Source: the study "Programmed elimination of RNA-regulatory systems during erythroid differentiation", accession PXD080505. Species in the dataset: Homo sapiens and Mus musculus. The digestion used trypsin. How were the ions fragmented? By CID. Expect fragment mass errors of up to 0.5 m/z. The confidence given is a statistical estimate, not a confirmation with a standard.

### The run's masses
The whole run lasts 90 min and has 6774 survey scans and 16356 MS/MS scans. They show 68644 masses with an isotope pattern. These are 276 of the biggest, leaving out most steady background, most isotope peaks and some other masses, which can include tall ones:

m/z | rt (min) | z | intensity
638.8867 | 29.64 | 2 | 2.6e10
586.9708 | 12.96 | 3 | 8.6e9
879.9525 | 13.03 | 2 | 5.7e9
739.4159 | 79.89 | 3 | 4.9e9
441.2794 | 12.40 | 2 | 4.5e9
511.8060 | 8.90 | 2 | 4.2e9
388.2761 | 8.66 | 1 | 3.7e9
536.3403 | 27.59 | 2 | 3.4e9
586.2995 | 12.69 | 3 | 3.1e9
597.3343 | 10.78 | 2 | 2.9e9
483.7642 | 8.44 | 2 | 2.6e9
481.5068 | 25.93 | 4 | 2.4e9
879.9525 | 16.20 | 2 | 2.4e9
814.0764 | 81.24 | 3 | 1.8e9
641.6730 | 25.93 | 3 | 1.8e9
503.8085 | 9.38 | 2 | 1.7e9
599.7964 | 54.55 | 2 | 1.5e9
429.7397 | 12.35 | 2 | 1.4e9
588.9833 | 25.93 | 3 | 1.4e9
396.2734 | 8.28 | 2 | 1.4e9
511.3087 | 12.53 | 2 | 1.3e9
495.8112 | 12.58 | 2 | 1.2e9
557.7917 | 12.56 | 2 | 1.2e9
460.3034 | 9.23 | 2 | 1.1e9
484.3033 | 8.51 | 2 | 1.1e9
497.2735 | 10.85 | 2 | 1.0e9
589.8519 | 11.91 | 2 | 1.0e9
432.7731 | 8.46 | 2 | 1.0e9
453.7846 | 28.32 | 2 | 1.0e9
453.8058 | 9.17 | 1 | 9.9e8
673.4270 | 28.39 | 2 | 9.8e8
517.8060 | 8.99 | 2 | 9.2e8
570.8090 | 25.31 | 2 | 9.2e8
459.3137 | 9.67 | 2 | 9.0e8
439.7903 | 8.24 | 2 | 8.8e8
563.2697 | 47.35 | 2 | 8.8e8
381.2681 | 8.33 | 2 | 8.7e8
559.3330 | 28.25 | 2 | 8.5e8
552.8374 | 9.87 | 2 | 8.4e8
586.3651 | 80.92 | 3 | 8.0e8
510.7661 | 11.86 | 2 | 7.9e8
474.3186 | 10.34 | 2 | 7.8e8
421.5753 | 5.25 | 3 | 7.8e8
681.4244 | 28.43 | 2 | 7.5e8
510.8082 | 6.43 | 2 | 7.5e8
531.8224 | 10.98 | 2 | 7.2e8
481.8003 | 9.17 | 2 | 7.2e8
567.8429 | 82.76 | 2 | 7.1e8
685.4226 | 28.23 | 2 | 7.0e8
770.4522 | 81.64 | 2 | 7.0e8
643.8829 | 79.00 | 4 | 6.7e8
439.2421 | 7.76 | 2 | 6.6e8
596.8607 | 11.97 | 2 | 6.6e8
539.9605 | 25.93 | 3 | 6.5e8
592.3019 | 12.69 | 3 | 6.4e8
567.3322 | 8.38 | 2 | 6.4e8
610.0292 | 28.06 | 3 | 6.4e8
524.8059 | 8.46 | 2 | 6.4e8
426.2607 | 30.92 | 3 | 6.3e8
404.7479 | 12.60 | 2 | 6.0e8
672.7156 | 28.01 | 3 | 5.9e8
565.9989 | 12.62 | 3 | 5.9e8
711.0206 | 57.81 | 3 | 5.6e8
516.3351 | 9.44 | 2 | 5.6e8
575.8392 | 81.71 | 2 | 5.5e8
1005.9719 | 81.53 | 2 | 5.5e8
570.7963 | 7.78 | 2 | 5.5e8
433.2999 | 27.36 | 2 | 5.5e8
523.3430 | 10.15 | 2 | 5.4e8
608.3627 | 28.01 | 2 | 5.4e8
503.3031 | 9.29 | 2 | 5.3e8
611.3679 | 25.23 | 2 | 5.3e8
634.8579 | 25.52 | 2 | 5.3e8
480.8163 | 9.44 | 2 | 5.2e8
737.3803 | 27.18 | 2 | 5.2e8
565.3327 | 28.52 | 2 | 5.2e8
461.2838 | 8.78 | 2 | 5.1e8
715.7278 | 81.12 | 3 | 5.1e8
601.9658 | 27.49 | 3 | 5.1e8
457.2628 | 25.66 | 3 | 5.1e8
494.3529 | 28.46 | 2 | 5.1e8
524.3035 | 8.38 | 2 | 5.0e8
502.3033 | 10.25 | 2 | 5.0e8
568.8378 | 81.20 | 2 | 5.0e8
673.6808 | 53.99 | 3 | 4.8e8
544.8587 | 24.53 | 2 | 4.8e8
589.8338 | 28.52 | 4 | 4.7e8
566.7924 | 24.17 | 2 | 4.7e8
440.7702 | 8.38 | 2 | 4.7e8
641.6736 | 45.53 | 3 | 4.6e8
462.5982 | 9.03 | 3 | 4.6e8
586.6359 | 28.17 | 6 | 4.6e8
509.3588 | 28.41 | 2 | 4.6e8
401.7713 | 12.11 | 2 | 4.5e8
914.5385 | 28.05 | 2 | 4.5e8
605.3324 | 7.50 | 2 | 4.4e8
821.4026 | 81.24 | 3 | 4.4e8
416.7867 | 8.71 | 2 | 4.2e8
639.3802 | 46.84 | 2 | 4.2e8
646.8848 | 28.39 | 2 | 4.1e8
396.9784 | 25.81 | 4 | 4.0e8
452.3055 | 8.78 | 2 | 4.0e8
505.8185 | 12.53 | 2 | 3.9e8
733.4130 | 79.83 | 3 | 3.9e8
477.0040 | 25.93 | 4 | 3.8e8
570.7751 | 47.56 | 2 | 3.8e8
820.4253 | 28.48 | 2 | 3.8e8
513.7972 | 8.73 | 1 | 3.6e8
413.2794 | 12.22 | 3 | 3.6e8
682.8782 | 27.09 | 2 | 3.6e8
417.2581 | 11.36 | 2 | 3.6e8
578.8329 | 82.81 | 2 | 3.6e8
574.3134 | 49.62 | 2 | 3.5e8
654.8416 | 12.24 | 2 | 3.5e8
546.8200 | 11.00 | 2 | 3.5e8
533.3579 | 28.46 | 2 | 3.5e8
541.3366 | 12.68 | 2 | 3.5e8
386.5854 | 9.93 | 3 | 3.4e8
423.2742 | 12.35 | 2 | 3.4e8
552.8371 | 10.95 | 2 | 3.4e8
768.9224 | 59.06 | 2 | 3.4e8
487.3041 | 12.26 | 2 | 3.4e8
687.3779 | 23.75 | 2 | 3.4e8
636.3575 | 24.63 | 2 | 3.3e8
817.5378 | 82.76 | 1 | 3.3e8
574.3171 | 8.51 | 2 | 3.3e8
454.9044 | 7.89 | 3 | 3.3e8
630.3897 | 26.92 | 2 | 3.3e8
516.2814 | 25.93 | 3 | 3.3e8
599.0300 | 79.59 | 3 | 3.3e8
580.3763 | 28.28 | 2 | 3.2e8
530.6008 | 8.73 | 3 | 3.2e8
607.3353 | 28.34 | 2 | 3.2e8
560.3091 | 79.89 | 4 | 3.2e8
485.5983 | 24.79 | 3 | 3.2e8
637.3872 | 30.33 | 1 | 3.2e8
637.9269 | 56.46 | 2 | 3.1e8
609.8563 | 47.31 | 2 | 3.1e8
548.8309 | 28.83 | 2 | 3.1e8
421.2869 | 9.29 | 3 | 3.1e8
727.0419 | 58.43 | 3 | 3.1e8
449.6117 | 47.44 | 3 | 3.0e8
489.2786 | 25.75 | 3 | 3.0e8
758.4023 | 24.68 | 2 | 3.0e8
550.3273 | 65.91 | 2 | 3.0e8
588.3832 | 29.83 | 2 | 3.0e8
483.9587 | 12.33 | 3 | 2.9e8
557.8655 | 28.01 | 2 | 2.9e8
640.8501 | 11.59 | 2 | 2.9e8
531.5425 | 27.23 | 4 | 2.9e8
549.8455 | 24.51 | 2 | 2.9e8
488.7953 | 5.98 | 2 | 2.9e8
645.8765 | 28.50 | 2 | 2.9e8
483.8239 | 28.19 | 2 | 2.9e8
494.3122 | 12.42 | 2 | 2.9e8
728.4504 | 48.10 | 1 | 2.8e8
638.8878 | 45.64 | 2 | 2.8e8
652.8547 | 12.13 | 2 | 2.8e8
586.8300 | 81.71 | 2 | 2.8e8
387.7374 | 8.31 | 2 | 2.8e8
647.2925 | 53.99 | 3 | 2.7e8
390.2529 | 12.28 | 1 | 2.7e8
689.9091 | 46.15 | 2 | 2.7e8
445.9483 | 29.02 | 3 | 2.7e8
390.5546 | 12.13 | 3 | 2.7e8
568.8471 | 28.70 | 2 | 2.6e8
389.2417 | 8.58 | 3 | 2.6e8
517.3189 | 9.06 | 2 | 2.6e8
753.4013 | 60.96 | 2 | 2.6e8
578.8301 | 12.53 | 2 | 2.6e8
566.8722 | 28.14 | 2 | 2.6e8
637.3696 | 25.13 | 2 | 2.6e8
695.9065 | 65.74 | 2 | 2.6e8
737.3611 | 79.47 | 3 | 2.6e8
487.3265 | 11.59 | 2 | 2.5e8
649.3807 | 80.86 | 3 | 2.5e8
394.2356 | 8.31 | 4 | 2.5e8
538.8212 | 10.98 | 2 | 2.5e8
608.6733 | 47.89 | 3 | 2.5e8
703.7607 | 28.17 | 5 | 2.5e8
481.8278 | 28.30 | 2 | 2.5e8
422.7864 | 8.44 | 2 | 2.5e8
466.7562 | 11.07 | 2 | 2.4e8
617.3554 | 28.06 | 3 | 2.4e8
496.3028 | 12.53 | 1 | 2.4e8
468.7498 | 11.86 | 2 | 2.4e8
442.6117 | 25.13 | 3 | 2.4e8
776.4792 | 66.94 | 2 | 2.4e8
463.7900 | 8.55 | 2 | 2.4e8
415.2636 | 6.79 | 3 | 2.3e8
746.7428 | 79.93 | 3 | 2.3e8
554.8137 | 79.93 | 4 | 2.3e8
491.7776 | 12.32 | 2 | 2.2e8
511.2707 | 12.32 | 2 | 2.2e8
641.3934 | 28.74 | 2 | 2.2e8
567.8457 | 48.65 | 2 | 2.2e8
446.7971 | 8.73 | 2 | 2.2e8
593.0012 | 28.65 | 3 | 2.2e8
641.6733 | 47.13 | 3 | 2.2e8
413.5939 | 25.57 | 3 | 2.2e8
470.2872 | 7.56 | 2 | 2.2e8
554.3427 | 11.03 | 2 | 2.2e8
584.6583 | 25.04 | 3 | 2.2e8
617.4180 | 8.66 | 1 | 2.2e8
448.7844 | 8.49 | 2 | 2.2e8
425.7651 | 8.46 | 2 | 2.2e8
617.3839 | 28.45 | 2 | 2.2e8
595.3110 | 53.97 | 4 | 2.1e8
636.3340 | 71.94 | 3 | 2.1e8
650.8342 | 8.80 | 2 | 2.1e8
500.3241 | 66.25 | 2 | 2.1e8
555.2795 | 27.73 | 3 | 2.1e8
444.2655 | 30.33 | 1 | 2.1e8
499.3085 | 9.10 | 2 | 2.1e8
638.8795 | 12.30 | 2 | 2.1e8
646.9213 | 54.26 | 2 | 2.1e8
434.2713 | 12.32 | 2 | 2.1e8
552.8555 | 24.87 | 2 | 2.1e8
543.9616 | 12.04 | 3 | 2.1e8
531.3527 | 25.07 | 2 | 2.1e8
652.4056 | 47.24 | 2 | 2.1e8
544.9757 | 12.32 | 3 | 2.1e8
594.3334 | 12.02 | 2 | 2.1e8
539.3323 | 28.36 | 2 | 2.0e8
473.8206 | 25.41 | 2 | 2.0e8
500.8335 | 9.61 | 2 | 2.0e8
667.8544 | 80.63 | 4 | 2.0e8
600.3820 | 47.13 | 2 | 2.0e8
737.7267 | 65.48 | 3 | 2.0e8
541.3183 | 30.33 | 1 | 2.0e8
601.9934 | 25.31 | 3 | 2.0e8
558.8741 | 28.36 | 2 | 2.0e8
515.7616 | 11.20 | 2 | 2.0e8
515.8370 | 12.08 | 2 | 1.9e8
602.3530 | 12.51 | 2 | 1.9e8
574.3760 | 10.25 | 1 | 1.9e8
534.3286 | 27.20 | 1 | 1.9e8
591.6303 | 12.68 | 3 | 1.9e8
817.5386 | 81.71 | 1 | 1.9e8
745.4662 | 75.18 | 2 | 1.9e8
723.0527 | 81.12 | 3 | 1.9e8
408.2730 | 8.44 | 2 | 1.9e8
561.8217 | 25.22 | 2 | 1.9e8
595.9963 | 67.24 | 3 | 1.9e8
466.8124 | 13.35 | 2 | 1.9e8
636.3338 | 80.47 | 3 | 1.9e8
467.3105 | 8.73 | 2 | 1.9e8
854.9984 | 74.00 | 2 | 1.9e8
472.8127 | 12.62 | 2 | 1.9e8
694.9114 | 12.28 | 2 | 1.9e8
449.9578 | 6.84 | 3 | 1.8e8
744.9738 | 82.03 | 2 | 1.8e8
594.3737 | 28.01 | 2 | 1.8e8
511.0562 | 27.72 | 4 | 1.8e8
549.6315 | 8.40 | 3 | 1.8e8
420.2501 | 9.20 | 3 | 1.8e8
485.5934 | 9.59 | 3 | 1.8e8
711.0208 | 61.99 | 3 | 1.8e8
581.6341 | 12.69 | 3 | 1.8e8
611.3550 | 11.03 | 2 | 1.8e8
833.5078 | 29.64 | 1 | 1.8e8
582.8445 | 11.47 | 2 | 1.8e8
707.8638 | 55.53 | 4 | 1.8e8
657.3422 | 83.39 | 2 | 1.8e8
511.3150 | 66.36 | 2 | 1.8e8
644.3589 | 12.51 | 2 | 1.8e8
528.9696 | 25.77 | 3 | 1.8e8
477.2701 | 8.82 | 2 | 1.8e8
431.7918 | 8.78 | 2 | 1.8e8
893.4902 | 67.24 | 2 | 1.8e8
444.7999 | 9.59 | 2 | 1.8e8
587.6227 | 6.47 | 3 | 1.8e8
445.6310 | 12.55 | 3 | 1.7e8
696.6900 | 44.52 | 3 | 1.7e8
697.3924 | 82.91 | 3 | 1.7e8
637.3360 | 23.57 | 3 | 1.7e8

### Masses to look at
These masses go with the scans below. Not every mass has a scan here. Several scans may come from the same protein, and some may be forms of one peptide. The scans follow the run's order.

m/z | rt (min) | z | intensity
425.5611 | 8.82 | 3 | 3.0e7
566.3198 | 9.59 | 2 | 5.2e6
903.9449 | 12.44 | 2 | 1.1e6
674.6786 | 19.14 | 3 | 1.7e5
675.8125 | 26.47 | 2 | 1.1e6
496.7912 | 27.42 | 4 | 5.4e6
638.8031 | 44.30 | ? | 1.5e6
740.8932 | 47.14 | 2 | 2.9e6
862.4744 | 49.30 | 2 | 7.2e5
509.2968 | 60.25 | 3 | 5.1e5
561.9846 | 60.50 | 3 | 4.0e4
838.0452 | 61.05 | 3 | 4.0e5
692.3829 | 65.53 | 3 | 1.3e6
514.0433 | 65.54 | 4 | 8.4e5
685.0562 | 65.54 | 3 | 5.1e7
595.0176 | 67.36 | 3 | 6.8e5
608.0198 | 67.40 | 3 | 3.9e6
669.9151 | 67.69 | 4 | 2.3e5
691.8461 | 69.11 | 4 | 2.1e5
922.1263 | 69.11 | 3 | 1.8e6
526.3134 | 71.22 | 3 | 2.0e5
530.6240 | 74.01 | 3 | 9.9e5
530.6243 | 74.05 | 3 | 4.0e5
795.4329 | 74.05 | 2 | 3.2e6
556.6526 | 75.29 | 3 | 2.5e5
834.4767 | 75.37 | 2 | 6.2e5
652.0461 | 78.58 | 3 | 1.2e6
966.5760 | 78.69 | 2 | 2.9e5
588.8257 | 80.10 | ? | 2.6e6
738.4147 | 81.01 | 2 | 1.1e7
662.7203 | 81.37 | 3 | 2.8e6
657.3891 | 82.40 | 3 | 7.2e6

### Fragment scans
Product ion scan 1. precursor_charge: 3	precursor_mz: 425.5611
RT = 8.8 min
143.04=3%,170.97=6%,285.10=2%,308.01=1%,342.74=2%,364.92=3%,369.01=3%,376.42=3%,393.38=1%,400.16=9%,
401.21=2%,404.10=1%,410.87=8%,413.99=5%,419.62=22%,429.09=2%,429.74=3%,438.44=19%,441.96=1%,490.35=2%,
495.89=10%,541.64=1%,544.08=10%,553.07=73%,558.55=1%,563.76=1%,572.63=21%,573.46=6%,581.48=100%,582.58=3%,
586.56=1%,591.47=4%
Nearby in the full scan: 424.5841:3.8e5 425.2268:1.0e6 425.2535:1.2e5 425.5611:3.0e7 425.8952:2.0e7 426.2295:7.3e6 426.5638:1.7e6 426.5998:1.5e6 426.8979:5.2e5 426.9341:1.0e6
Interpreted peaks:
376.42 → y1
591.47 → y3
364.92 → y4++
438.44 → y5++
495.89 → y6++
553.07 → y7++
369.01 → y7+++
581.48 → y8++
170.97 → b2
285.10 → b3
400.16 → b4
544.08 → y7-H2O++
572.63 → y8-H2O++ or y8-NH3++
419.62 → p-H2O+++
401.21 → b4 13C
Suggested sequence: LGNDFHTNK[+229.1629]
Probability correct: 99%
Alternatives: none
Protein: Small ribosomal subunit protein eS17 (Rps17, P63276)

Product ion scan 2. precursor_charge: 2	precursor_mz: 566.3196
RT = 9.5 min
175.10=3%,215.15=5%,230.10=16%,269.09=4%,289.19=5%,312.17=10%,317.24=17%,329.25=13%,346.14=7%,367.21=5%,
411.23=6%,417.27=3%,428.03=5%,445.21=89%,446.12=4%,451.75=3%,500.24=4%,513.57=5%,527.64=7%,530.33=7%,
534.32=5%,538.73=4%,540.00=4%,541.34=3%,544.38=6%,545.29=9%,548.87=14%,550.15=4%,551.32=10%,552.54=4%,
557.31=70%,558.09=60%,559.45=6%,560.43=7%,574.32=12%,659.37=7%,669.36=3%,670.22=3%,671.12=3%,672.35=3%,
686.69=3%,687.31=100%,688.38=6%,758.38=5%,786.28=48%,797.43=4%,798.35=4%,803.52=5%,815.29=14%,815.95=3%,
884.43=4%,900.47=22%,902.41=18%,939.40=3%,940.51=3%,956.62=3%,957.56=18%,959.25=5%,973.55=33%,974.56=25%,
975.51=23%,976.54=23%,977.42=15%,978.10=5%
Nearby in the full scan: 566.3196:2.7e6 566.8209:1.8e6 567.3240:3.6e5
Interpreted peaks:
175.10 → y1
346.14 → y3
574.32 → y5
687.31 → y6
815.29 → y7
317.24 → b1
786.28 → b5
900.47 → b6
957.56 → b7
215.15 → y2-NH3
329.25 → y3-NH3
797.43 → y7-H2O
541.34 → b3-NH3
939.40 → b7-H2O
940.51 → b7-NH3
289.19 → a1
417.27 → a2
530.33 → a3
659.37 → a4
445.21 → y4 or b2
557.31 → p-H2O++
688.38 → y6 13C
Suggested sequence: [+229.1629]-SQLEVNGR
Probability correct: 99%
Alternatives: none
Protein: Muscleblind-like protein 3 (Mbnl3, Q8R003)

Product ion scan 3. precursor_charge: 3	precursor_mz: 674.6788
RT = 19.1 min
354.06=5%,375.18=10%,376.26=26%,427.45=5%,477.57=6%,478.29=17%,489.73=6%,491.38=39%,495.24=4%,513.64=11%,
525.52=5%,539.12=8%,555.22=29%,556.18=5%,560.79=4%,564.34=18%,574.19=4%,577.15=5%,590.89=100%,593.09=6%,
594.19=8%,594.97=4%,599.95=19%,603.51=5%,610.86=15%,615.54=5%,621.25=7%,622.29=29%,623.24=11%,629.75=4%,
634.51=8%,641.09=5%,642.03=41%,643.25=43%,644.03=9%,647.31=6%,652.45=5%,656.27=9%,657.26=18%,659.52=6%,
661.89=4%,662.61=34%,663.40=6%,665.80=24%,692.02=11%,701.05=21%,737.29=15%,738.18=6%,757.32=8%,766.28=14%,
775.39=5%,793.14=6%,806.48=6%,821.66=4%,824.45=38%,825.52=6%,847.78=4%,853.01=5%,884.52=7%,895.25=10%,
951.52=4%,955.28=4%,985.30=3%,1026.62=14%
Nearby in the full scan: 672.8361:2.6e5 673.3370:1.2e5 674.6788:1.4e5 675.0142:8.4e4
Interpreted peaks:
376.26 → y1
491.38 → y2
622.29 → y3
737.29 → y4
824.45 → y5
895.25 → y6
884.52 → b7
478.29 → b8++
1026.62 → b9
513.64 → b9++
564.34 → b10++
599.95 → b11++
643.25 → b12++
701.05 → b13++
766.28 → b14++
806.48 → y5-H2O
555.22 → b10-H2O++
590.89 → b11-H2O++
634.51 → b12-H2O++
692.02 → b13-H2O++
757.32 → b14-H2O++
623.24 → y3 13C
738.18 → y4 13C
825.52 → y5 13C
Suggested sequence: [+229.1629]-PQSSPSAAATASDMDK[+229.1629]
Probability correct: 99%
Alternatives: none
Protein: E3 ubiquitin-protein ligase RNF10 (Rnf10, Q3UIW5)

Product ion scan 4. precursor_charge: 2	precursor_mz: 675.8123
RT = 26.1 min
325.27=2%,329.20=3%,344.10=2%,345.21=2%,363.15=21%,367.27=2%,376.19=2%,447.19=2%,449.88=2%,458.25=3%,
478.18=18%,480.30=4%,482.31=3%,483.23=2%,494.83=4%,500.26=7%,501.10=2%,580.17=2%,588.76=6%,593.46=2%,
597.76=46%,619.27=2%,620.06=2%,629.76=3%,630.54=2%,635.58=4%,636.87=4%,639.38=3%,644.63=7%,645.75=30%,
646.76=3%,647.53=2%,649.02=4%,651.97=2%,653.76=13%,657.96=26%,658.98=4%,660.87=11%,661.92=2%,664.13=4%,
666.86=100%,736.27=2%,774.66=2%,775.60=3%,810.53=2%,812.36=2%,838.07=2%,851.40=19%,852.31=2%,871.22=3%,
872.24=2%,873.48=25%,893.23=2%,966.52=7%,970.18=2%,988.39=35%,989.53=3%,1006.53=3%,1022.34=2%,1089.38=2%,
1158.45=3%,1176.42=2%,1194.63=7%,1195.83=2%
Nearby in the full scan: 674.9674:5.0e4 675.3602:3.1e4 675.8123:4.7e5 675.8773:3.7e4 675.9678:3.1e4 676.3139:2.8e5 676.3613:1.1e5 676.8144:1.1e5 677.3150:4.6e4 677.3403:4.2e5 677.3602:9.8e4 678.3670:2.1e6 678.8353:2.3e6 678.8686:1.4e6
Interpreted peaks:
363.15 → y3
478.18 → y4
329.20 → b1
480.30 → b2
873.48 → b5
988.39 → b6
345.21 → y3-H2O
1158.45 → b8-H2O
666.86 → p-H2O++
989.53 → b6 13C
Suggested sequence: [+229.1629]-VEFMDDTSR, carrying a sodium ion in place of a proton (+21.982 Da) at an undetermined site
Probability correct: 90%
Alternatives: none
Protein: Small ribosomal subunit protein eS28 (Rps28, P62858)

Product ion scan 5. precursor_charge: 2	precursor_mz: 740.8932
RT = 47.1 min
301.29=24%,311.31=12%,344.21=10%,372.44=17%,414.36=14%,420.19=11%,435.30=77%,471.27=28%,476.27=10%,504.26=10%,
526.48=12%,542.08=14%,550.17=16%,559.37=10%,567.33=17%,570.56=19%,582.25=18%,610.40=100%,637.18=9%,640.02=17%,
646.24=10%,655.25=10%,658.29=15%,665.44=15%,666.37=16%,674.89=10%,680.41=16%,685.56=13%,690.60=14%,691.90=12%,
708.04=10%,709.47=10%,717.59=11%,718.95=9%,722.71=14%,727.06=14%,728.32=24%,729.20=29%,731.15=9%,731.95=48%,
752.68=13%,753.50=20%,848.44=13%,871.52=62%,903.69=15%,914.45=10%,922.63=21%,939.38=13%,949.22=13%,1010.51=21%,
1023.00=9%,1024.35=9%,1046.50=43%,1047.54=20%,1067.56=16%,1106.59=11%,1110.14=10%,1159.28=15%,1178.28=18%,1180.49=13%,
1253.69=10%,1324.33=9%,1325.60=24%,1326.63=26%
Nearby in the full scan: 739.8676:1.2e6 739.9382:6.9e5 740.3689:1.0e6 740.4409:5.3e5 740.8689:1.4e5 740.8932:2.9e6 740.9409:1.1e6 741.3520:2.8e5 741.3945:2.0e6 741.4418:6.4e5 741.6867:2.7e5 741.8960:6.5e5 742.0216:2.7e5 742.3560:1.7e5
Interpreted peaks:
610.40 → y4
939.38 → y7
1067.56 → y8
1180.49 → y9
301.29 → b1
414.36 → b2
871.52 → b6
731.95 → p-H2O++
Suggested sequence: [+229.1629]-ALQITDFC[+57.0215]QR
Probability correct: 98%
Alternatives: none
Protein: Vacuolar protein sorting 13D (Vps13d, B1ART2)

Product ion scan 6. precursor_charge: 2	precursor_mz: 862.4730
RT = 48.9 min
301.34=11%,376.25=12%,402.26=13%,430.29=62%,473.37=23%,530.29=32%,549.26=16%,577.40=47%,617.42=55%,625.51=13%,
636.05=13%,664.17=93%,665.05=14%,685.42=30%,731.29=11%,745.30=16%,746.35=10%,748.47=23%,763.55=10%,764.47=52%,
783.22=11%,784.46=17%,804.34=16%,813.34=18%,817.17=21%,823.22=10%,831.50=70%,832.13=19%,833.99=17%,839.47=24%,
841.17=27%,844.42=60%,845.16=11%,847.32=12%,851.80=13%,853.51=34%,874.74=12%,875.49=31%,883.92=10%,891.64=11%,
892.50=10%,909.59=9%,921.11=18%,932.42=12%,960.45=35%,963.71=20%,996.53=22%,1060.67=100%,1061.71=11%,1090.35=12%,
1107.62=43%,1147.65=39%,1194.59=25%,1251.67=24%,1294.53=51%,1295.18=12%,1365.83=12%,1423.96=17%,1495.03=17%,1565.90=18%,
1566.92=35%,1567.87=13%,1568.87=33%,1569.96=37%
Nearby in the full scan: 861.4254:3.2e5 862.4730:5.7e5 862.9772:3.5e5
Interpreted peaks:
376.25 → y1
473.37 → y2
530.29 → y3
617.42 → y4
764.47 → y5
892.50 → y6
963.71 → y7
1060.67 → y8
1147.65 → y9
1294.53 → y10
301.34 → b1
430.29 → b2
577.40 → b3
960.45 → b7
1107.62 → b8
1194.59 → b9
1251.67 → b10
875.49 → y6-NH3
402.26 → a2
549.26 → a3
853.51 → p-H2O++
1061.71 → y8 13C
Suggested sequence: [+229.1629]-AEFSPAQFSGPK[+229.1629]
Probability correct: 99%
Alternatives: none
Protein: E3 ubiquitin-protein ligase RNF10 (Rnf10, Q3UIW5)

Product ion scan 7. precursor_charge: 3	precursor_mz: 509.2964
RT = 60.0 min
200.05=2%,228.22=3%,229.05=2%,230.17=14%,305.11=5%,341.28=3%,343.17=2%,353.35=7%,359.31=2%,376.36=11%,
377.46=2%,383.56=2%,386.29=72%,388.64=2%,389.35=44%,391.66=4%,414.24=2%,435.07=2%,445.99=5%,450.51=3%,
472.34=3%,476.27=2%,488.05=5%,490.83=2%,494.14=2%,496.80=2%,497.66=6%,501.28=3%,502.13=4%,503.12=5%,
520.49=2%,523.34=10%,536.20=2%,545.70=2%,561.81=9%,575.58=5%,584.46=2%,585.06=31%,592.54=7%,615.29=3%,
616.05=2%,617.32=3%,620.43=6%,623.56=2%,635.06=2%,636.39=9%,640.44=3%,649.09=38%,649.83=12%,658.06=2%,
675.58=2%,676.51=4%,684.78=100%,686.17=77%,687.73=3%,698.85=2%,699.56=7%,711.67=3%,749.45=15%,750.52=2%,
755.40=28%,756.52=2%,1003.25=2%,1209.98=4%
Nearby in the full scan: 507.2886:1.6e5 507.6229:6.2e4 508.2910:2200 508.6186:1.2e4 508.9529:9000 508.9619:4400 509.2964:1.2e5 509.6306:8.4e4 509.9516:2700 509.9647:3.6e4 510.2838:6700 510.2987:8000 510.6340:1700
Interpreted peaks:
376.36 → y1
523.34 → y2
636.39 → y3
749.45 → y4
536.20 → y7++
585.06 → y8++
620.43 → y9++
640.44 → b5
389.35 → b6++
445.99 → b7++
359.31 → y1-NH3
377.46 → y1 13C
750.52 → y4 13C
Suggested sequence: [+229.1629]-GAPNADLIFK[+229.1629] plus a sodium ion in place of a proton (+21.982 Da), site not determined
Probability correct: 40%
Alternatives: none
Protein: Regulator of nonsense transcripts 2 (Upf2, A2AT37), if the peptide is right

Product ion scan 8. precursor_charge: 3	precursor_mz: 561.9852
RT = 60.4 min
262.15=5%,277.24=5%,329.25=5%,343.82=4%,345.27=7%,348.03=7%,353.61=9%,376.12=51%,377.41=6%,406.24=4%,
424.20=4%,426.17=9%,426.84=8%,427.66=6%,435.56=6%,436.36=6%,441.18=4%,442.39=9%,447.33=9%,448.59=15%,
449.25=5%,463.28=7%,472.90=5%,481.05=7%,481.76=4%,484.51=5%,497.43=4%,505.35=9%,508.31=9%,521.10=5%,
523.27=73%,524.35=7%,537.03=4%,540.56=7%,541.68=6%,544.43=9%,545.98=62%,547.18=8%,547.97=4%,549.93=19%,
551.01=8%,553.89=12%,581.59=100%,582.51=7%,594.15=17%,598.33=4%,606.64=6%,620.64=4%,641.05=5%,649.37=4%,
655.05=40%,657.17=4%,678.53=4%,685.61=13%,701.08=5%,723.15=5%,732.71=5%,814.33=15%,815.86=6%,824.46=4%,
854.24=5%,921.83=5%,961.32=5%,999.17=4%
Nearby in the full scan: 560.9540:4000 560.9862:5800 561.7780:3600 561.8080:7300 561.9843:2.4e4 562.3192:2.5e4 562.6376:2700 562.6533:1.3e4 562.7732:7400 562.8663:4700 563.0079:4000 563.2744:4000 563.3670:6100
Interpreted peaks:
376.12 → y1
523.27 → y2
594.15 → y3
329.25 → b1
442.39 → b2
814.33 → b6
961.32 → b7
545.98 → b8++
581.59 → b9++
655.05 → b10++
505.35 → y2-H2O
424.20 → b2-H2O
524.35 → y2 13C
Suggested sequence: [+229.1629]-VLTAAEM[+15.9949]EAFK[+229.1629]
Probability correct: 99%
Alternatives: none
Protein: GTPase-activating protein and VPS9 domain-containing protein 1 (Gapvd1, Q6PAR5)

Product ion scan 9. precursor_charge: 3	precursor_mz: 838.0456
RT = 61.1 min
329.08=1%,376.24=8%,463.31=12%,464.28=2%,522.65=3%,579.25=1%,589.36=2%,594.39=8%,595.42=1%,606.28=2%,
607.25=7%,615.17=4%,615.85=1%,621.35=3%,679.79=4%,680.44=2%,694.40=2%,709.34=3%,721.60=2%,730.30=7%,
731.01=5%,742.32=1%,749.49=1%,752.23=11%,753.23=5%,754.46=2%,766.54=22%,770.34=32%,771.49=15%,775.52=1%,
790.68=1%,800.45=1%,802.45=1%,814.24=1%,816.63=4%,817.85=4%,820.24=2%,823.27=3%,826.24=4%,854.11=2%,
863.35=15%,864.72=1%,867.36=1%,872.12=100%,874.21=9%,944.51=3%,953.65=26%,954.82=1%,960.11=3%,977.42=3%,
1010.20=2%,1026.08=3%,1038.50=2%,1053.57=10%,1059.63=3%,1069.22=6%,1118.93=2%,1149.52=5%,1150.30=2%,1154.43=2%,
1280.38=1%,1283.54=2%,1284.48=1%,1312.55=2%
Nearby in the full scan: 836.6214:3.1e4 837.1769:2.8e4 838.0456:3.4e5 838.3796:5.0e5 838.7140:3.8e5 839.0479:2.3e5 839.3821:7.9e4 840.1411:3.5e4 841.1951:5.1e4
Interpreted peaks:
376.24 → y1
463.31 → y2
594.39 → y3
709.34 → y4
766.54 → y5
679.79 → y10++
730.30 → y11++
823.27 → y13++
872.12 → y14++
953.65 → y15++
607.25 → b5
770.34 → b6
1154.43 → b10
1283.54 → b11
874.21 → b15++
960.11 → b17++
944.51 → y15-H2O++
589.36 → b5-H2O
752.23 → b6-H2O
863.35 → y14-NH3++ or y14-H2O++
1053.57 → b9 or y17++
464.28 → y2 13C
595.42 → y3 13C
771.49 → b6 13C
1284.48 → b11 13C
Suggested sequence: FQMSLYPDATEGENYGDMSK[+229.1629]
Probability correct: 99%
Alternatives: none
Protein: Intermembrane lipid transfer protein VPS13C (Vps13c, Q8BX70)

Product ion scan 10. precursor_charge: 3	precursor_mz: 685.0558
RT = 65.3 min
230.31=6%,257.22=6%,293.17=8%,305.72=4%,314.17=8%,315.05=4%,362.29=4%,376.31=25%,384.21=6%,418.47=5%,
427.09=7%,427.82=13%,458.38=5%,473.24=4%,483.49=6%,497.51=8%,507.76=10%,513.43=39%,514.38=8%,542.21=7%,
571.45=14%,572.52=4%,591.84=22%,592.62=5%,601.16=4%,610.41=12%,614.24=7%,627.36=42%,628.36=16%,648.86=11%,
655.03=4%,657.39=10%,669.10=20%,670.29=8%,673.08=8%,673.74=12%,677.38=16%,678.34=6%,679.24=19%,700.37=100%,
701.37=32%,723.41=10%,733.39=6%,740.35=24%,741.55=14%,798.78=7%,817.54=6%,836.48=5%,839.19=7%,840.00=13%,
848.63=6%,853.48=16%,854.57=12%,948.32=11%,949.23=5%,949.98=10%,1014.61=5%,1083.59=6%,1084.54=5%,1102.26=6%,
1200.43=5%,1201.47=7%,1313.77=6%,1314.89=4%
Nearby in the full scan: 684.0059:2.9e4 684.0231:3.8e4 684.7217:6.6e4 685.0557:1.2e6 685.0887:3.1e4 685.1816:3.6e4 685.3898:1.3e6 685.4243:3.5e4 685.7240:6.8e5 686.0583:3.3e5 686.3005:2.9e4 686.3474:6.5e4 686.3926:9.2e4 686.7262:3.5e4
Interpreted peaks:
376.31 → y1
513.43 → y2
257.22 → y2++
627.36 → y3
314.17 → y3++
740.35 → y4
853.48 → y5
677.38 → y10++
798.78 → y12++
458.38 → b2
571.45 → b3
700.37 → b4
1014.61 → b7
507.76 → b7++
1200.43 → b9
1313.77 → b10
657.39 → b10++
610.41 → y3-NH3
723.41 → y4-NH3
1083.59 → b8-H2O
679.24 → p-H2O+++
514.38 → y2 13C
572.52 → b3 13C
628.36 → y3 13C
701.37 → b4 13C
741.55 → y4 13C
1084.54 → b8-H2O 13C
1314.89 → b10 13C
Suggested sequence: [+229.1629]-DLLEPGC[+57.0215]SVLLNHK[+229.1629]
Probability correct: 99%
Alternatives: none
Protein: 26S proteasome regulatory subunit 4 (Psmc1, P62192)

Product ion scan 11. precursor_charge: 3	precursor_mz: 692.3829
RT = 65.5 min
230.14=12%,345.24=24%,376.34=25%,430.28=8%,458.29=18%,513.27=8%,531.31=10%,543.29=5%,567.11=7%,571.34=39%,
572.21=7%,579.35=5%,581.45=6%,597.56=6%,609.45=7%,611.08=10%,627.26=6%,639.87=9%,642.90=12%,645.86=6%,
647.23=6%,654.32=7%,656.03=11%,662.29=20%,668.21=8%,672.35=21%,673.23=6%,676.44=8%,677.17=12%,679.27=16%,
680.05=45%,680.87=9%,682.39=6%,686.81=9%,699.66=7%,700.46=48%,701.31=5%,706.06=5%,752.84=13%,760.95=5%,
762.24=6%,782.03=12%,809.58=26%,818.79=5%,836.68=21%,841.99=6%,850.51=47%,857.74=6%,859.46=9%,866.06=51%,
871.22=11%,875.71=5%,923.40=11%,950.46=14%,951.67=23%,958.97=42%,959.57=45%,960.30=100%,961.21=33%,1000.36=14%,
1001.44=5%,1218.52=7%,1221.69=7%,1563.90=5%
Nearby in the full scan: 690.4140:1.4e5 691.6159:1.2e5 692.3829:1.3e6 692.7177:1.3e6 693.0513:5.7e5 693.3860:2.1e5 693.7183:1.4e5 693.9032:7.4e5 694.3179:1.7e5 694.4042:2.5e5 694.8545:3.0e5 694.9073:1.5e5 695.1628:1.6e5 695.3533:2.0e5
Interpreted peaks: -
Suggested sequence: none found

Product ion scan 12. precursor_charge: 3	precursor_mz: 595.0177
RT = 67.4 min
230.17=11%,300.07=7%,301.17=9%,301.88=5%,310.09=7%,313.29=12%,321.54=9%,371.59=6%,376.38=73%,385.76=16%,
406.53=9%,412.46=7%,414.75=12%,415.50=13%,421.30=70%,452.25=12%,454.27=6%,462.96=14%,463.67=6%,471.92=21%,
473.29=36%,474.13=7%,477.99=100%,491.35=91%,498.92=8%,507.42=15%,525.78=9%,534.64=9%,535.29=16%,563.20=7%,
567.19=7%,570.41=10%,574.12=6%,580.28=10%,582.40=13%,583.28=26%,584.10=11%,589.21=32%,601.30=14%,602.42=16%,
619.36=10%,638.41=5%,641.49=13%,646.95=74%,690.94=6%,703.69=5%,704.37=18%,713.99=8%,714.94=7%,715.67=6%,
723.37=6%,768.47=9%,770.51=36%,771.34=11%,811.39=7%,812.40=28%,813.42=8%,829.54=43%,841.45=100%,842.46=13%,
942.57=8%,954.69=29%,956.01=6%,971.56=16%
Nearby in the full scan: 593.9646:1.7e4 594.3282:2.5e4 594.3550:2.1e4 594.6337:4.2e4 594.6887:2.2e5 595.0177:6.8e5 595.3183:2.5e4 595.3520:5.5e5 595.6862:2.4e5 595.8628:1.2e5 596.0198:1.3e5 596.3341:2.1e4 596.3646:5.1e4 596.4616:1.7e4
Interpreted peaks: -
Suggested sequence: unassigned

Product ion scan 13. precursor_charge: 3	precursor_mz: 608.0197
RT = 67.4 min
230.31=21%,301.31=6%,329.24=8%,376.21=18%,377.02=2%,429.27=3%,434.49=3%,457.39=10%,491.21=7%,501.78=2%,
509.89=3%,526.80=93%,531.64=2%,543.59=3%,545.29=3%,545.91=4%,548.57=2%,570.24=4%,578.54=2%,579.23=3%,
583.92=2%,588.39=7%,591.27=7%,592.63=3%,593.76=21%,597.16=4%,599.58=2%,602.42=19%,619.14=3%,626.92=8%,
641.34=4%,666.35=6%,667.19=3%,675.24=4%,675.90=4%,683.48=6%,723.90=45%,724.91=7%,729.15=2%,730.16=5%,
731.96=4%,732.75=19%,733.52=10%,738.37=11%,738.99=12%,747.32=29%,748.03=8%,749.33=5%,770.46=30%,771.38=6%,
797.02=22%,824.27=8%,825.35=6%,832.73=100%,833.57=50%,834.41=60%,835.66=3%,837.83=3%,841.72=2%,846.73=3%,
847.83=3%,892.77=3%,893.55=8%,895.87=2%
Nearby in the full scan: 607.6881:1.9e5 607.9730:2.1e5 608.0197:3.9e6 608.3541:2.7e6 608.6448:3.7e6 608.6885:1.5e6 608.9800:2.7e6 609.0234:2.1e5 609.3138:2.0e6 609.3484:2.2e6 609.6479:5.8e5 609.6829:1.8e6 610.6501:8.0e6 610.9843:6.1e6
Interpreted peaks: -
Suggested sequence: unknown

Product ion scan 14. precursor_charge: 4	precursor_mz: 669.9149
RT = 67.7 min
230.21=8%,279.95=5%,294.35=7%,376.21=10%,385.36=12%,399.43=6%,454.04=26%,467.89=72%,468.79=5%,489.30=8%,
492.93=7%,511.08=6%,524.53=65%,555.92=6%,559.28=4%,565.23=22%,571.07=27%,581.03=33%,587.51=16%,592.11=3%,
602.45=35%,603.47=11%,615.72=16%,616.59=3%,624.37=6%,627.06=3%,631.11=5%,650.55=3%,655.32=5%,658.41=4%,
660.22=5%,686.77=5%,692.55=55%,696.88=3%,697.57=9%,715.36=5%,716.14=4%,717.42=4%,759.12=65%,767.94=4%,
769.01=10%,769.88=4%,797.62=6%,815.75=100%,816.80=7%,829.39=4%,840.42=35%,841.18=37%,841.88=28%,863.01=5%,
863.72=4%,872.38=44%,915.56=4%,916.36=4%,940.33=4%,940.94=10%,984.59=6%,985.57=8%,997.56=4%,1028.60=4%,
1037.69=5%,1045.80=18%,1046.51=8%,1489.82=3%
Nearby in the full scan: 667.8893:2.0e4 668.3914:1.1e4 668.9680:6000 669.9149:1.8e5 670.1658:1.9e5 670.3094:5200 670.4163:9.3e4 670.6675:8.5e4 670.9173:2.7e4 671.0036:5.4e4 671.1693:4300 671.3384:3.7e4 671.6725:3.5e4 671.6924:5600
Interpreted peaks:
376.21 → y1
489.30 → y2
602.45 → y3
717.42 → y4
984.59 → y7
492.93 → y7++
571.07 → y8++
715.36 → y11++
759.12 → y12++
815.75 → y13++
872.38 → y14++
940.94 → y15++
1045.80 → y17++
697.57 → y17+++
587.51 → b1
294.35 → b1++
797.62 → b3
399.43 → b3++
467.89 → b4++
524.53 → b5++
581.03 → b6++
624.37 → b7++
769.01 → b10++
565.23 → b11+++
692.55 → b15+++
863.01 → y14-H2O++
603.47 → y3 13C
Suggested sequence: [+229.1629]-K[+229.1629]PIHLISSSDRPGLDLLK[+229.1629]
Probability correct: 99%
Alternatives: none
Protein: Intermembrane lipid transfer protein VPS13C (Vps13c, Q8BX70)

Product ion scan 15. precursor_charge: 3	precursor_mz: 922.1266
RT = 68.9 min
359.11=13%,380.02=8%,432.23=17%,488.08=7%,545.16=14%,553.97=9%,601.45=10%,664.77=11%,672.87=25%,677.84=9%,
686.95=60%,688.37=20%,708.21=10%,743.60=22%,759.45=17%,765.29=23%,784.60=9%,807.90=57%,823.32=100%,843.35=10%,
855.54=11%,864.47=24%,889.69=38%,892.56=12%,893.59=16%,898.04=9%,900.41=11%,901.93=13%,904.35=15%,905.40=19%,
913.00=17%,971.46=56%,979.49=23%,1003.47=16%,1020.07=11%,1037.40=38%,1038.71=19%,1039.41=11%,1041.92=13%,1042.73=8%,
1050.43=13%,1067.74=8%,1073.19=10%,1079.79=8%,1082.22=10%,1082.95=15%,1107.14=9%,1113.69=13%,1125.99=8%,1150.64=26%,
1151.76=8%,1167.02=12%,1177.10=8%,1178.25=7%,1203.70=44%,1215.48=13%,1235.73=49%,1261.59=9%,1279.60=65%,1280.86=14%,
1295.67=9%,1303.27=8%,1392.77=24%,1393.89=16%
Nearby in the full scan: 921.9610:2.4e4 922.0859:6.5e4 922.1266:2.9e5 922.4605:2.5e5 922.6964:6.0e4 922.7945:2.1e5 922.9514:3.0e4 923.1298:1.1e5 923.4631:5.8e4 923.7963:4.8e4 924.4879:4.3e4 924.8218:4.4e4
Interpreted peaks:
359.11 → y3
488.08 → y4
601.45 → y5
688.37 → y6
759.45 → y7
380.02 → y7++
1037.40 → y9
1150.64 → y10
1279.60 → y11
1392.77 → y12
765.29 → y13++
893.59 → y16++
971.46 → y18++
1167.02 → y21++
432.23 → b2
545.16 → b3
708.21 → b4
823.32 → b5
979.49 → b7
1050.43 → b8
1235.73 → b10
686.95 → b11++
743.60 → b12++
807.90 → b13++
864.47 → b14++
1003.47 → b16++
1039.41 → b17++
1082.95 → b18++
1203.70 → b20++
1295.67 → b22++
677.84 → b11-H2O++
855.54 → b14-H2O++
913.00 → b15-H2O++ or y17-H2O++
1151.76 → y10 13C
1393.89 → y12 13C
Suggested sequence: [+229.1629]-SDIYDVGAGQHLELDYASLEPSR
Probability correct: 99%
Alternatives: none
Protein: Intermembrane lipid transfer protein VPS13C (Vps13c, Q8BX70)

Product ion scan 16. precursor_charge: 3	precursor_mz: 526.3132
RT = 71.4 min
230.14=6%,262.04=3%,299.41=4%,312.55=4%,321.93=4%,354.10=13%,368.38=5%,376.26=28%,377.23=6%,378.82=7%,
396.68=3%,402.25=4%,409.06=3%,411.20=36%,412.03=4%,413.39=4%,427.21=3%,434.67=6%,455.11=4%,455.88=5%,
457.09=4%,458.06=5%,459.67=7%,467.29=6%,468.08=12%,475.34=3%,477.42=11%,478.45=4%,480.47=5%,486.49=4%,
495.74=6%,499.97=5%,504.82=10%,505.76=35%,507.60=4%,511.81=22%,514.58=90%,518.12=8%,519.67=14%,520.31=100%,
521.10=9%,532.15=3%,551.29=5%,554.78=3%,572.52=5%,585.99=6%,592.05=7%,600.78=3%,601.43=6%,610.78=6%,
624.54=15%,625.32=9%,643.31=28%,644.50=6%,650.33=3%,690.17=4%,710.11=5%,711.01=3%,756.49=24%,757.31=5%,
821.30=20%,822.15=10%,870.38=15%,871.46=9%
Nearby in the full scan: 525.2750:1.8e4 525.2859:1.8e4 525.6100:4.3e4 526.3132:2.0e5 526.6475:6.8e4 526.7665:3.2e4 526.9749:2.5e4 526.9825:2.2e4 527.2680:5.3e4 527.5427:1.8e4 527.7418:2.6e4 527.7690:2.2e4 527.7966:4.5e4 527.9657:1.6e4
Interpreted peaks:
411.20 → y7++
643.31 → b4
756.49 → b5
505.76 → b7++
520.31 → p-H2O+++
644.50 → b4 13C
757.31 → b5 13C
Suggested sequence: [+229.1629]-DIQGLPRHAALR via the M+1 peak
Probability correct: 50%
Alternatives: none
Protein: EH domain-containing protein 2 (Ehd2, Q8BH64), if the peptide is right

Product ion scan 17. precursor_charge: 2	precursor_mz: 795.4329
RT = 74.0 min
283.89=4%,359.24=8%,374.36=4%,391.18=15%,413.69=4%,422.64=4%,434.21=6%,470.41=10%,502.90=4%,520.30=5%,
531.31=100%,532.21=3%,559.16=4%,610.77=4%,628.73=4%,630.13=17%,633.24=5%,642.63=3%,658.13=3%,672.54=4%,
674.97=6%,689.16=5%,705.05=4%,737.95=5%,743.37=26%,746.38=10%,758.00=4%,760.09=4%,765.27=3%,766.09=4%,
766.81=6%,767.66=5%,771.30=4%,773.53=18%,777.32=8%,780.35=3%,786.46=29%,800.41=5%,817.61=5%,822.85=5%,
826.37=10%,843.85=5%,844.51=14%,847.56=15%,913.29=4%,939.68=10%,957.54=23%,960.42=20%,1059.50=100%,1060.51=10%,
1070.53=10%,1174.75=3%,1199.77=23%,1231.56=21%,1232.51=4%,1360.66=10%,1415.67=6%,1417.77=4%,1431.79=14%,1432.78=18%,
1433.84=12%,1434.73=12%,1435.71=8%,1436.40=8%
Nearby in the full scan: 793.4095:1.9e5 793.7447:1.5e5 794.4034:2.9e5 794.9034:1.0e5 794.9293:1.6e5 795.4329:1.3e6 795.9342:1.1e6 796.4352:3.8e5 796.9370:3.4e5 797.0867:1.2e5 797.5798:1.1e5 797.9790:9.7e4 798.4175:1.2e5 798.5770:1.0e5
Interpreted peaks:
391.18 → y3
520.30 → y4
633.24 → y5
746.38 → y6
847.56 → y7
960.42 → y8
1059.50 → y9
1174.75 → y10
1231.56 → y11
359.24 → b1
531.31 → b3
630.13 → b4
743.37 → b5
844.51 → b6
957.54 → b7
1070.53 → b8
1199.77 → b9
1415.67 → b11
826.37 → b6-H2O
939.68 → b7-H2O
786.46 → p-H2O++
532.21 → b3 13C
1060.51 → y9 13C
1232.51 → y11 13C
Suggested sequence: [+229.1629]-EGDVLTLLESER
Probability correct: 99%
Alternatives: none
Protein: Small ribosomal subunit protein eS28 (Rps28, P62858)

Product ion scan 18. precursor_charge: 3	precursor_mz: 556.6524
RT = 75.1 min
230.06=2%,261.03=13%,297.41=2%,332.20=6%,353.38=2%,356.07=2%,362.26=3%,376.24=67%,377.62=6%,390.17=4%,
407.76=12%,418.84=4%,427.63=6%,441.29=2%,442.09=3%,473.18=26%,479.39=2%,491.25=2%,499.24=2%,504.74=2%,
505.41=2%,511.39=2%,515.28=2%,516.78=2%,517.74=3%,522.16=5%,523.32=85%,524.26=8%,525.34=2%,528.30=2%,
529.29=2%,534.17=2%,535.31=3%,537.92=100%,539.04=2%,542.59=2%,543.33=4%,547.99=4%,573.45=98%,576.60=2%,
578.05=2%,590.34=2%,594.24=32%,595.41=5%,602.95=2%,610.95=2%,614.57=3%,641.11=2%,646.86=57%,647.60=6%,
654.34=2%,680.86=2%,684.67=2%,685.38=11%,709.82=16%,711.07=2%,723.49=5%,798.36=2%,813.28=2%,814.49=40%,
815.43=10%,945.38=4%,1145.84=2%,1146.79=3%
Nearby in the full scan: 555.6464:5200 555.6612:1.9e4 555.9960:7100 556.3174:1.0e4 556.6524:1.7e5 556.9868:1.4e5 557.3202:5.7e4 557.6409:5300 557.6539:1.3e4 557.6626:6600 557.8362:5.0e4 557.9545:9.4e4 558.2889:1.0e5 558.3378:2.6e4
Compared with scan 8, the neutral mass is about 16.00 Da lighter. Recurring here: that scan's b6, y1, y2 and y3. Shifted by that mass, divided by the ion's charge: scan 8's b7 to 945.38, b8++ to 537.92, b9++ to 573.45, b10++ to 646.86.
Interpreted peaks:
376.24 → y1
523.32 → y2
594.24 → y3
723.49 → y4
362.26 → y4++
427.63 → y5++
543.33 → b3
685.38 → b5
814.49 → b6
407.76 → b6++
945.38 → b7
473.18 → b7++
537.92 → b8++
573.45 → b9++
646.86 → b10++
418.84 → y5-H2O++
515.28 → a3
524.26 → y2 13C
595.41 → y3 13C
815.43 → b6 13C
Suggested sequence: [+229.1629]-VLTAAEMEAFK[+229.1629]
Probability correct: 99%
Alternatives: none
Protein: GTPase-activating protein and VPS9 domain-containing protein 1 (Gapvd1, Q6PAR5)

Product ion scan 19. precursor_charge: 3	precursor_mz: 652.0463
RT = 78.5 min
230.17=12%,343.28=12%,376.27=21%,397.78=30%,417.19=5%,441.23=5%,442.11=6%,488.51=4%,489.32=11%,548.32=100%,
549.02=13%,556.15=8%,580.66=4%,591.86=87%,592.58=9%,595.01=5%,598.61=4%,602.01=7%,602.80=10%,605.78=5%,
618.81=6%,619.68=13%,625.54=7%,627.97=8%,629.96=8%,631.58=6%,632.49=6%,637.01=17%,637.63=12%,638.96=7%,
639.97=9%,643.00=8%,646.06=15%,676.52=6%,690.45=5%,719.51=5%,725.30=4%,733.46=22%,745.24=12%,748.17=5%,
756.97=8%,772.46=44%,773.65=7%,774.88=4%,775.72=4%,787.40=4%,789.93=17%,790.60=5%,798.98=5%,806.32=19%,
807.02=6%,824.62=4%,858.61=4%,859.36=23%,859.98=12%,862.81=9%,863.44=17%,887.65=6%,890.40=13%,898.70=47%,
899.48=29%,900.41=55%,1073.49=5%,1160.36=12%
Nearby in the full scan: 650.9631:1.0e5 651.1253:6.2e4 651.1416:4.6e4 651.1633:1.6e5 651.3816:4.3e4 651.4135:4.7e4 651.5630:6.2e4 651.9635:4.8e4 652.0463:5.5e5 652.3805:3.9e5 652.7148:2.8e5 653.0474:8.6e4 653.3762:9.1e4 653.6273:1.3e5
Interpreted peaks:
376.27 → y1
489.32 → y2
772.46 → y5
548.32 → y8++
605.78 → y9++
756.97 → y12++
806.32 → y13++
343.28 → b1
442.11 → b2
556.15 → b3
859.36 → b6
591.86 → b9++
733.46 → b12++
789.93 → b13++
646.06 → p-H2O+++
773.65 → y5 13C
Suggested sequence: [+229.1629]-IVNTSDVSDGILLK[+229.1629], carrying a sodium ion in place of a proton (+21.982 Da) at an undetermined site
Probability correct: 90%
Alternatives: none
Protein: Intermembrane lipid transfer protein VPS13C (Vps13c, Q8BX70)

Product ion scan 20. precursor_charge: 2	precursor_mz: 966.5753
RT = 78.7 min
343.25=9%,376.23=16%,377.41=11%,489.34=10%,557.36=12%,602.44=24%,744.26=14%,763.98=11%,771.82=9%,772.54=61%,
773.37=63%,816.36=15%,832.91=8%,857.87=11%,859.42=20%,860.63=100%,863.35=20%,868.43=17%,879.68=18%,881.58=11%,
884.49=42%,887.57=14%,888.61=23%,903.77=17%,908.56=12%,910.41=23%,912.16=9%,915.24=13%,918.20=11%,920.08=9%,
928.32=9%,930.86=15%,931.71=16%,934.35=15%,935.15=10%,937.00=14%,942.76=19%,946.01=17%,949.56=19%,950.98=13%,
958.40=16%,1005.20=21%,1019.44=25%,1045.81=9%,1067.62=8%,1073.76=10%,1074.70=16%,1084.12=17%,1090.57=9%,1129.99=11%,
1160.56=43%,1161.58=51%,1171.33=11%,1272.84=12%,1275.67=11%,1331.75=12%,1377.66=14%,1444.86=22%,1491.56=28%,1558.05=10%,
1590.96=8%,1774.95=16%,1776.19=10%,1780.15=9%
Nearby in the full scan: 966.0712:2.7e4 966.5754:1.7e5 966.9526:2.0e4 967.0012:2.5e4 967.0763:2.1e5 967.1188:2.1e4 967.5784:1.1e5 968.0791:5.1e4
Compared with scan 19, the neutral mass is about 21.98 Da lighter. The peaks in common include that scan's b1, b6, y1, y2 and y5.
Interpreted peaks:
376.23 → y1
489.34 → y2
602.44 → y3
772.54 → y5
887.57 → y6
1073.76 → y8
1275.67 → y10
343.25 → b1
859.42 → b6
1160.56 → b9
Suggested sequence: [+229.1629]-IVNTSDVSDGILLK[+229.1629]
Probability correct: 99%
Alternatives: none
Protein: Intermembrane lipid transfer protein VPS13C (Vps13c, Q8BX70)

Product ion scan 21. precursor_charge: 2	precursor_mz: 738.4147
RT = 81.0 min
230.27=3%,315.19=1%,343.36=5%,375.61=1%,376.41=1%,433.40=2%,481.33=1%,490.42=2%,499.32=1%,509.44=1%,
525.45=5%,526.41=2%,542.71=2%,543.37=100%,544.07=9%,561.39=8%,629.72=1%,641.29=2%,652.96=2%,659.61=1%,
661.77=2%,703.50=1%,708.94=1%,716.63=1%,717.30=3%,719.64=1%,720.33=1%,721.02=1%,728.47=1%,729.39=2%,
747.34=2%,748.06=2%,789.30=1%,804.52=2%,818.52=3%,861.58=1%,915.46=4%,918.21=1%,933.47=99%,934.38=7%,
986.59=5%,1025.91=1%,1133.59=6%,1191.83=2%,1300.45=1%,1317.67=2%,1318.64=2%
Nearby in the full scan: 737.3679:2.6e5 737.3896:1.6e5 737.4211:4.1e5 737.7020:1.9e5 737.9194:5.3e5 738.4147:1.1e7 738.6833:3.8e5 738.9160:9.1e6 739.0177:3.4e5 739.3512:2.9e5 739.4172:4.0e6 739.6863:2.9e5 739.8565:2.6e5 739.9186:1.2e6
Interpreted peaks:
543.37 → y5
986.59 → y9
1133.59 → y10
343.36 → b1
490.42 → b2
561.39 → b3
747.34 → b4
818.52 → b5
933.47 → b6
525.45 → y5-H2O
934.38 → b6 13C
Suggested sequence: [+229.1629]-LFAWADPTGIR
Probability correct: 99%
Alternatives: none
Protein: Intermembrane lipid transfer protein VPS13C (Vps13c, Q8BX70)

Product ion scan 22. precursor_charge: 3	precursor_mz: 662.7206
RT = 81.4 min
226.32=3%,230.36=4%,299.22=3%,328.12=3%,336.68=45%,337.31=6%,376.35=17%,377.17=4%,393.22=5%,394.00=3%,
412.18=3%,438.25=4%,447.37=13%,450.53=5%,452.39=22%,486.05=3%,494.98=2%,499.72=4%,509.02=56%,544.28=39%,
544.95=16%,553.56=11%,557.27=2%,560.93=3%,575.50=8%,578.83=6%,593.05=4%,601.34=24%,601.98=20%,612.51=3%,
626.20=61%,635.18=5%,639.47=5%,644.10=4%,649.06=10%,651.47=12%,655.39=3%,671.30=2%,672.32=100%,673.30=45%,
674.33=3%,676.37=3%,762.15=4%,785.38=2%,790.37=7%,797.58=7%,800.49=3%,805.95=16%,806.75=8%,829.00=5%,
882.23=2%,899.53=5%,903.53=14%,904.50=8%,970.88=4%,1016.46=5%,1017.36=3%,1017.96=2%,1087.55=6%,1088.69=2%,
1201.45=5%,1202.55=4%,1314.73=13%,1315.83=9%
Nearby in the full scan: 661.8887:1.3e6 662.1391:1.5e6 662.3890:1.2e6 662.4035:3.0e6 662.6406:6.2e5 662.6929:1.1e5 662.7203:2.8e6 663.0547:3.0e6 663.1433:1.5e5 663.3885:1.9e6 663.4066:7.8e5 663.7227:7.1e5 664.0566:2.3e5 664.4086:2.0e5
Interpreted peaks:
376.35 → y1
447.37 → y2
575.50 → y3
672.32 → y4
336.68 → y4++
899.53 → y6
486.05 → y7++
676.37 → b4
790.37 → b5
903.53 → b6
452.39 → b6++
1016.46 → b7
509.02 → b7++
1087.55 → b8
544.28 → b8++
601.34 → b9++
1314.73 → b10
649.06 → b10-H2O++
805.95 → b13++ or y13++
673.30 → y4 13C
904.50 → b6 13C
1017.36 → b7 13C
1088.69 → b8 13C
1315.83 → b10 13C
Suggested sequence: [+229.1629]-M[+15.9949]ALDNLLANLPQAK[+229.1629]
Probability correct: 99%
Alternatives: none
Protein: GTPase-activating protein and VPS9 domain-containing protein 1 (Gapvd1, Q6PAR5)

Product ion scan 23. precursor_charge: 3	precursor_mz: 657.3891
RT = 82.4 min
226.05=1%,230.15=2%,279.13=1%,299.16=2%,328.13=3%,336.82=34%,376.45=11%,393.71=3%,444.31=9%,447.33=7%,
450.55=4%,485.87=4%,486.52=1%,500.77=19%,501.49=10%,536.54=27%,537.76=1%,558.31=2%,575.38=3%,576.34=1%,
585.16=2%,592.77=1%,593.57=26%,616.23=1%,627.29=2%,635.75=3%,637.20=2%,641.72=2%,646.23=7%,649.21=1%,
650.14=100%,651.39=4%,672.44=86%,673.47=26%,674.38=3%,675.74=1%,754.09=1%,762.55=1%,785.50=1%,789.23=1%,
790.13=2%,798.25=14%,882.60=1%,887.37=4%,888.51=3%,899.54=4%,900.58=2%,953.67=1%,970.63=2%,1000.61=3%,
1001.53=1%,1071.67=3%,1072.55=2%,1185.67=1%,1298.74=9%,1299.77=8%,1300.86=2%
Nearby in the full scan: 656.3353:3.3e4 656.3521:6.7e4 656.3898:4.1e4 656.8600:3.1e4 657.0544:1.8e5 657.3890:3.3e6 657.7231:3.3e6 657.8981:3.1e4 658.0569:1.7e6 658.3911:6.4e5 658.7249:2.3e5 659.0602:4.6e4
Compared with scan 22, the neutral mass is about 15.99 Da lighter. Shared peaks include that scan's y1, y2, y3, y4, y4++, y6 and y7++. Shifted by that mass, divided by the ion's charge: scan 22's b6 to 887.37, b6++ to 444.31, b7 to 1000.61, b7++ to 500.77, b8 to 1071.67.
Interpreted peaks:
376.45 → y1
447.33 → y2
575.38 → y3
672.44 → y4
336.82 → y4++
899.54 → y6
450.55 → y6++
970.63 → y7
485.87 → y7++
887.37 → b6
444.31 → b6++
1000.61 → b7
500.77 → b7++
1071.67 → b8
536.54 → b8++
1185.67 → b9
593.57 → b9++
1298.74 → b10
650.14 → b10++
798.25 → b13++
558.31 → y3-NH3
651.39 → p-H2O+++
576.34 → y3 13C
673.47 → y4 13C
900.58 → y6 13C
1001.53 → b7 13C
1072.55 → b8 13C
1299.77 → b10 13C
Suggested sequence: [+229.1629]-MALDNLLANLPQAK[+229.1629]
Probability correct: 99%
Alternatives: none
Protein: GTPase-activating protein and VPS9 domain-containing protein 1 (Gapvd1, Q6PAR5)

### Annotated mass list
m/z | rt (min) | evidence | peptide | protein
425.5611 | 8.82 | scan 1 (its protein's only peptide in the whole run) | LGNDFHTNK[+229.1629] | Rps17 (rests on one peptide)
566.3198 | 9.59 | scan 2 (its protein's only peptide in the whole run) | [+229.1629]-SQLEVNGR | Mbnl3 (rests on one peptide)
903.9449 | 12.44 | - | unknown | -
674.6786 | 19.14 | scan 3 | [+229.1629]-PQSSPSAAATASDMDK[+229.1629] | Rnf10
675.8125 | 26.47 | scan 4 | [+229.1629]-VEFMDDTSR and a sodium ion in place of a proton (+21.982 Da), position not fixed by the fragments | Rps28
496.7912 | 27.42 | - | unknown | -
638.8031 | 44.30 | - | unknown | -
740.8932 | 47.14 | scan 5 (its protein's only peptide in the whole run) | [+229.1629]-ALQITDFC[+57.0215]QR | Vps13d (rests on one peptide)
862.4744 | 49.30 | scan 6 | [+229.1629]-AEFSPAQFSGPK[+229.1629] | Rnf10
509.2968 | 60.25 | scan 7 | [+229.1629]-GAPNADLIFK[+229.1629] with a sodium ion in place of a proton (+21.982 Da); the site is not settled (only a guess) | Upf2, if the peptide is right
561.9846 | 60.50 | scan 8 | [+229.1629]-VLTAAEM[+15.9949]EAFK[+229.1629] | Gapvd1
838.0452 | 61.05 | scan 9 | FQMSLYPDATEGENYGDMSK[+229.1629] | Vps13c
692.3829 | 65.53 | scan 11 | unknown | -
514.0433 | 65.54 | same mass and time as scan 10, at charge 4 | [+229.1629]-DLLEPGC[+57.0215]SVLLNHK[+229.1629] | Psmc1
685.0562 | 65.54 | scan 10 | [+229.1629]-DLLEPGC[+57.0215]SVLLNHK[+229.1629] | Psmc1
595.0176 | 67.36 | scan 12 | unknown | -
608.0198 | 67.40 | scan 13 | unknown | -
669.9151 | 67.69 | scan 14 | [+229.1629]-K[+229.1629]PIHLISSSDRPGLDLLK[+229.1629] | Vps13c
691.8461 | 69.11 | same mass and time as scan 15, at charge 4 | [+229.1629]-SDIYDVGAGQHLELDYASLEPSR | Vps13c
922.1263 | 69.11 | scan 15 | [+229.1629]-SDIYDVGAGQHLELDYASLEPSR | Vps13c
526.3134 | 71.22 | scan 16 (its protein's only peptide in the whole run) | [+229.1629]-DIQGLPRHAALR via the M+1 peak (uncertain) | Ehd2, if the peptide is right (rests on one peptide)
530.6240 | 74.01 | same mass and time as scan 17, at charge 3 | [+229.1629]-EGDVLTLLESER | Rps28
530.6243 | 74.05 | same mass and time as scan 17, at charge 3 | [+229.1629]-EGDVLTLLESER | Rps28
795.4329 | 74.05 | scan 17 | [+229.1629]-EGDVLTLLESER | Rps28
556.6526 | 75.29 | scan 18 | [+229.1629]-VLTAAEMEAFK[+229.1629] | Gapvd1
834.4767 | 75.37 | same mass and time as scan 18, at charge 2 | [+229.1629]-VLTAAEMEAFK[+229.1629] | Gapvd1
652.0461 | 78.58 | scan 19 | [+229.1629]-IVNTSDVSDGILLK[+229.1629] with a sodium ion in place of a proton (+21.982 Da) (unlocalised) | Vps13c
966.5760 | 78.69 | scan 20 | [+229.1629]-IVNTSDVSDGILLK[+229.1629] | Vps13c
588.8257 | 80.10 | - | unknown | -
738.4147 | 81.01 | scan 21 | [+229.1629]-LFAWADPTGIR | Vps13c
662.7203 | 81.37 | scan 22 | [+229.1629]-M[+15.9949]ALDNLLANLPQAK[+229.1629] | Gapvd1
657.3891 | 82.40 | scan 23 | [+229.1629]-MALDNLLANLPQAK[+229.1629] | Gapvd1

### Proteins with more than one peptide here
- Scans 3 and 6: 2 peptides of E3 ubiquitin-protein ligase RNF10 (Rnf10, Q3UIW5). These scans cover residues 2-17 and 125-136 of its 804 residues.
- Scans 4 and 17: 2 peptides of Small ribosomal subunit protein eS28 (Rps28, P62858). These scans cover residues 32-40 and 52-63 of its 69 residues.
- Scans 8, 18, 22 and 23: 2 peptides of GTPase-activating protein and VPS9 domain-containing protein 1 (Gapvd1, Q6PAR5). These scans cover residues 435-448 and 878-888 of its 1458 residues.
- Scans 9, 14, 15, 19, 20 and 21: 5 peptides of Intermembrane lipid transfer protein VPS13C (Vps13c, Q8BX70). These scans cover residues 974-991, 1492-1505, 1669-1688, 2446-2468 and 3003-3013 of its 3748 residues.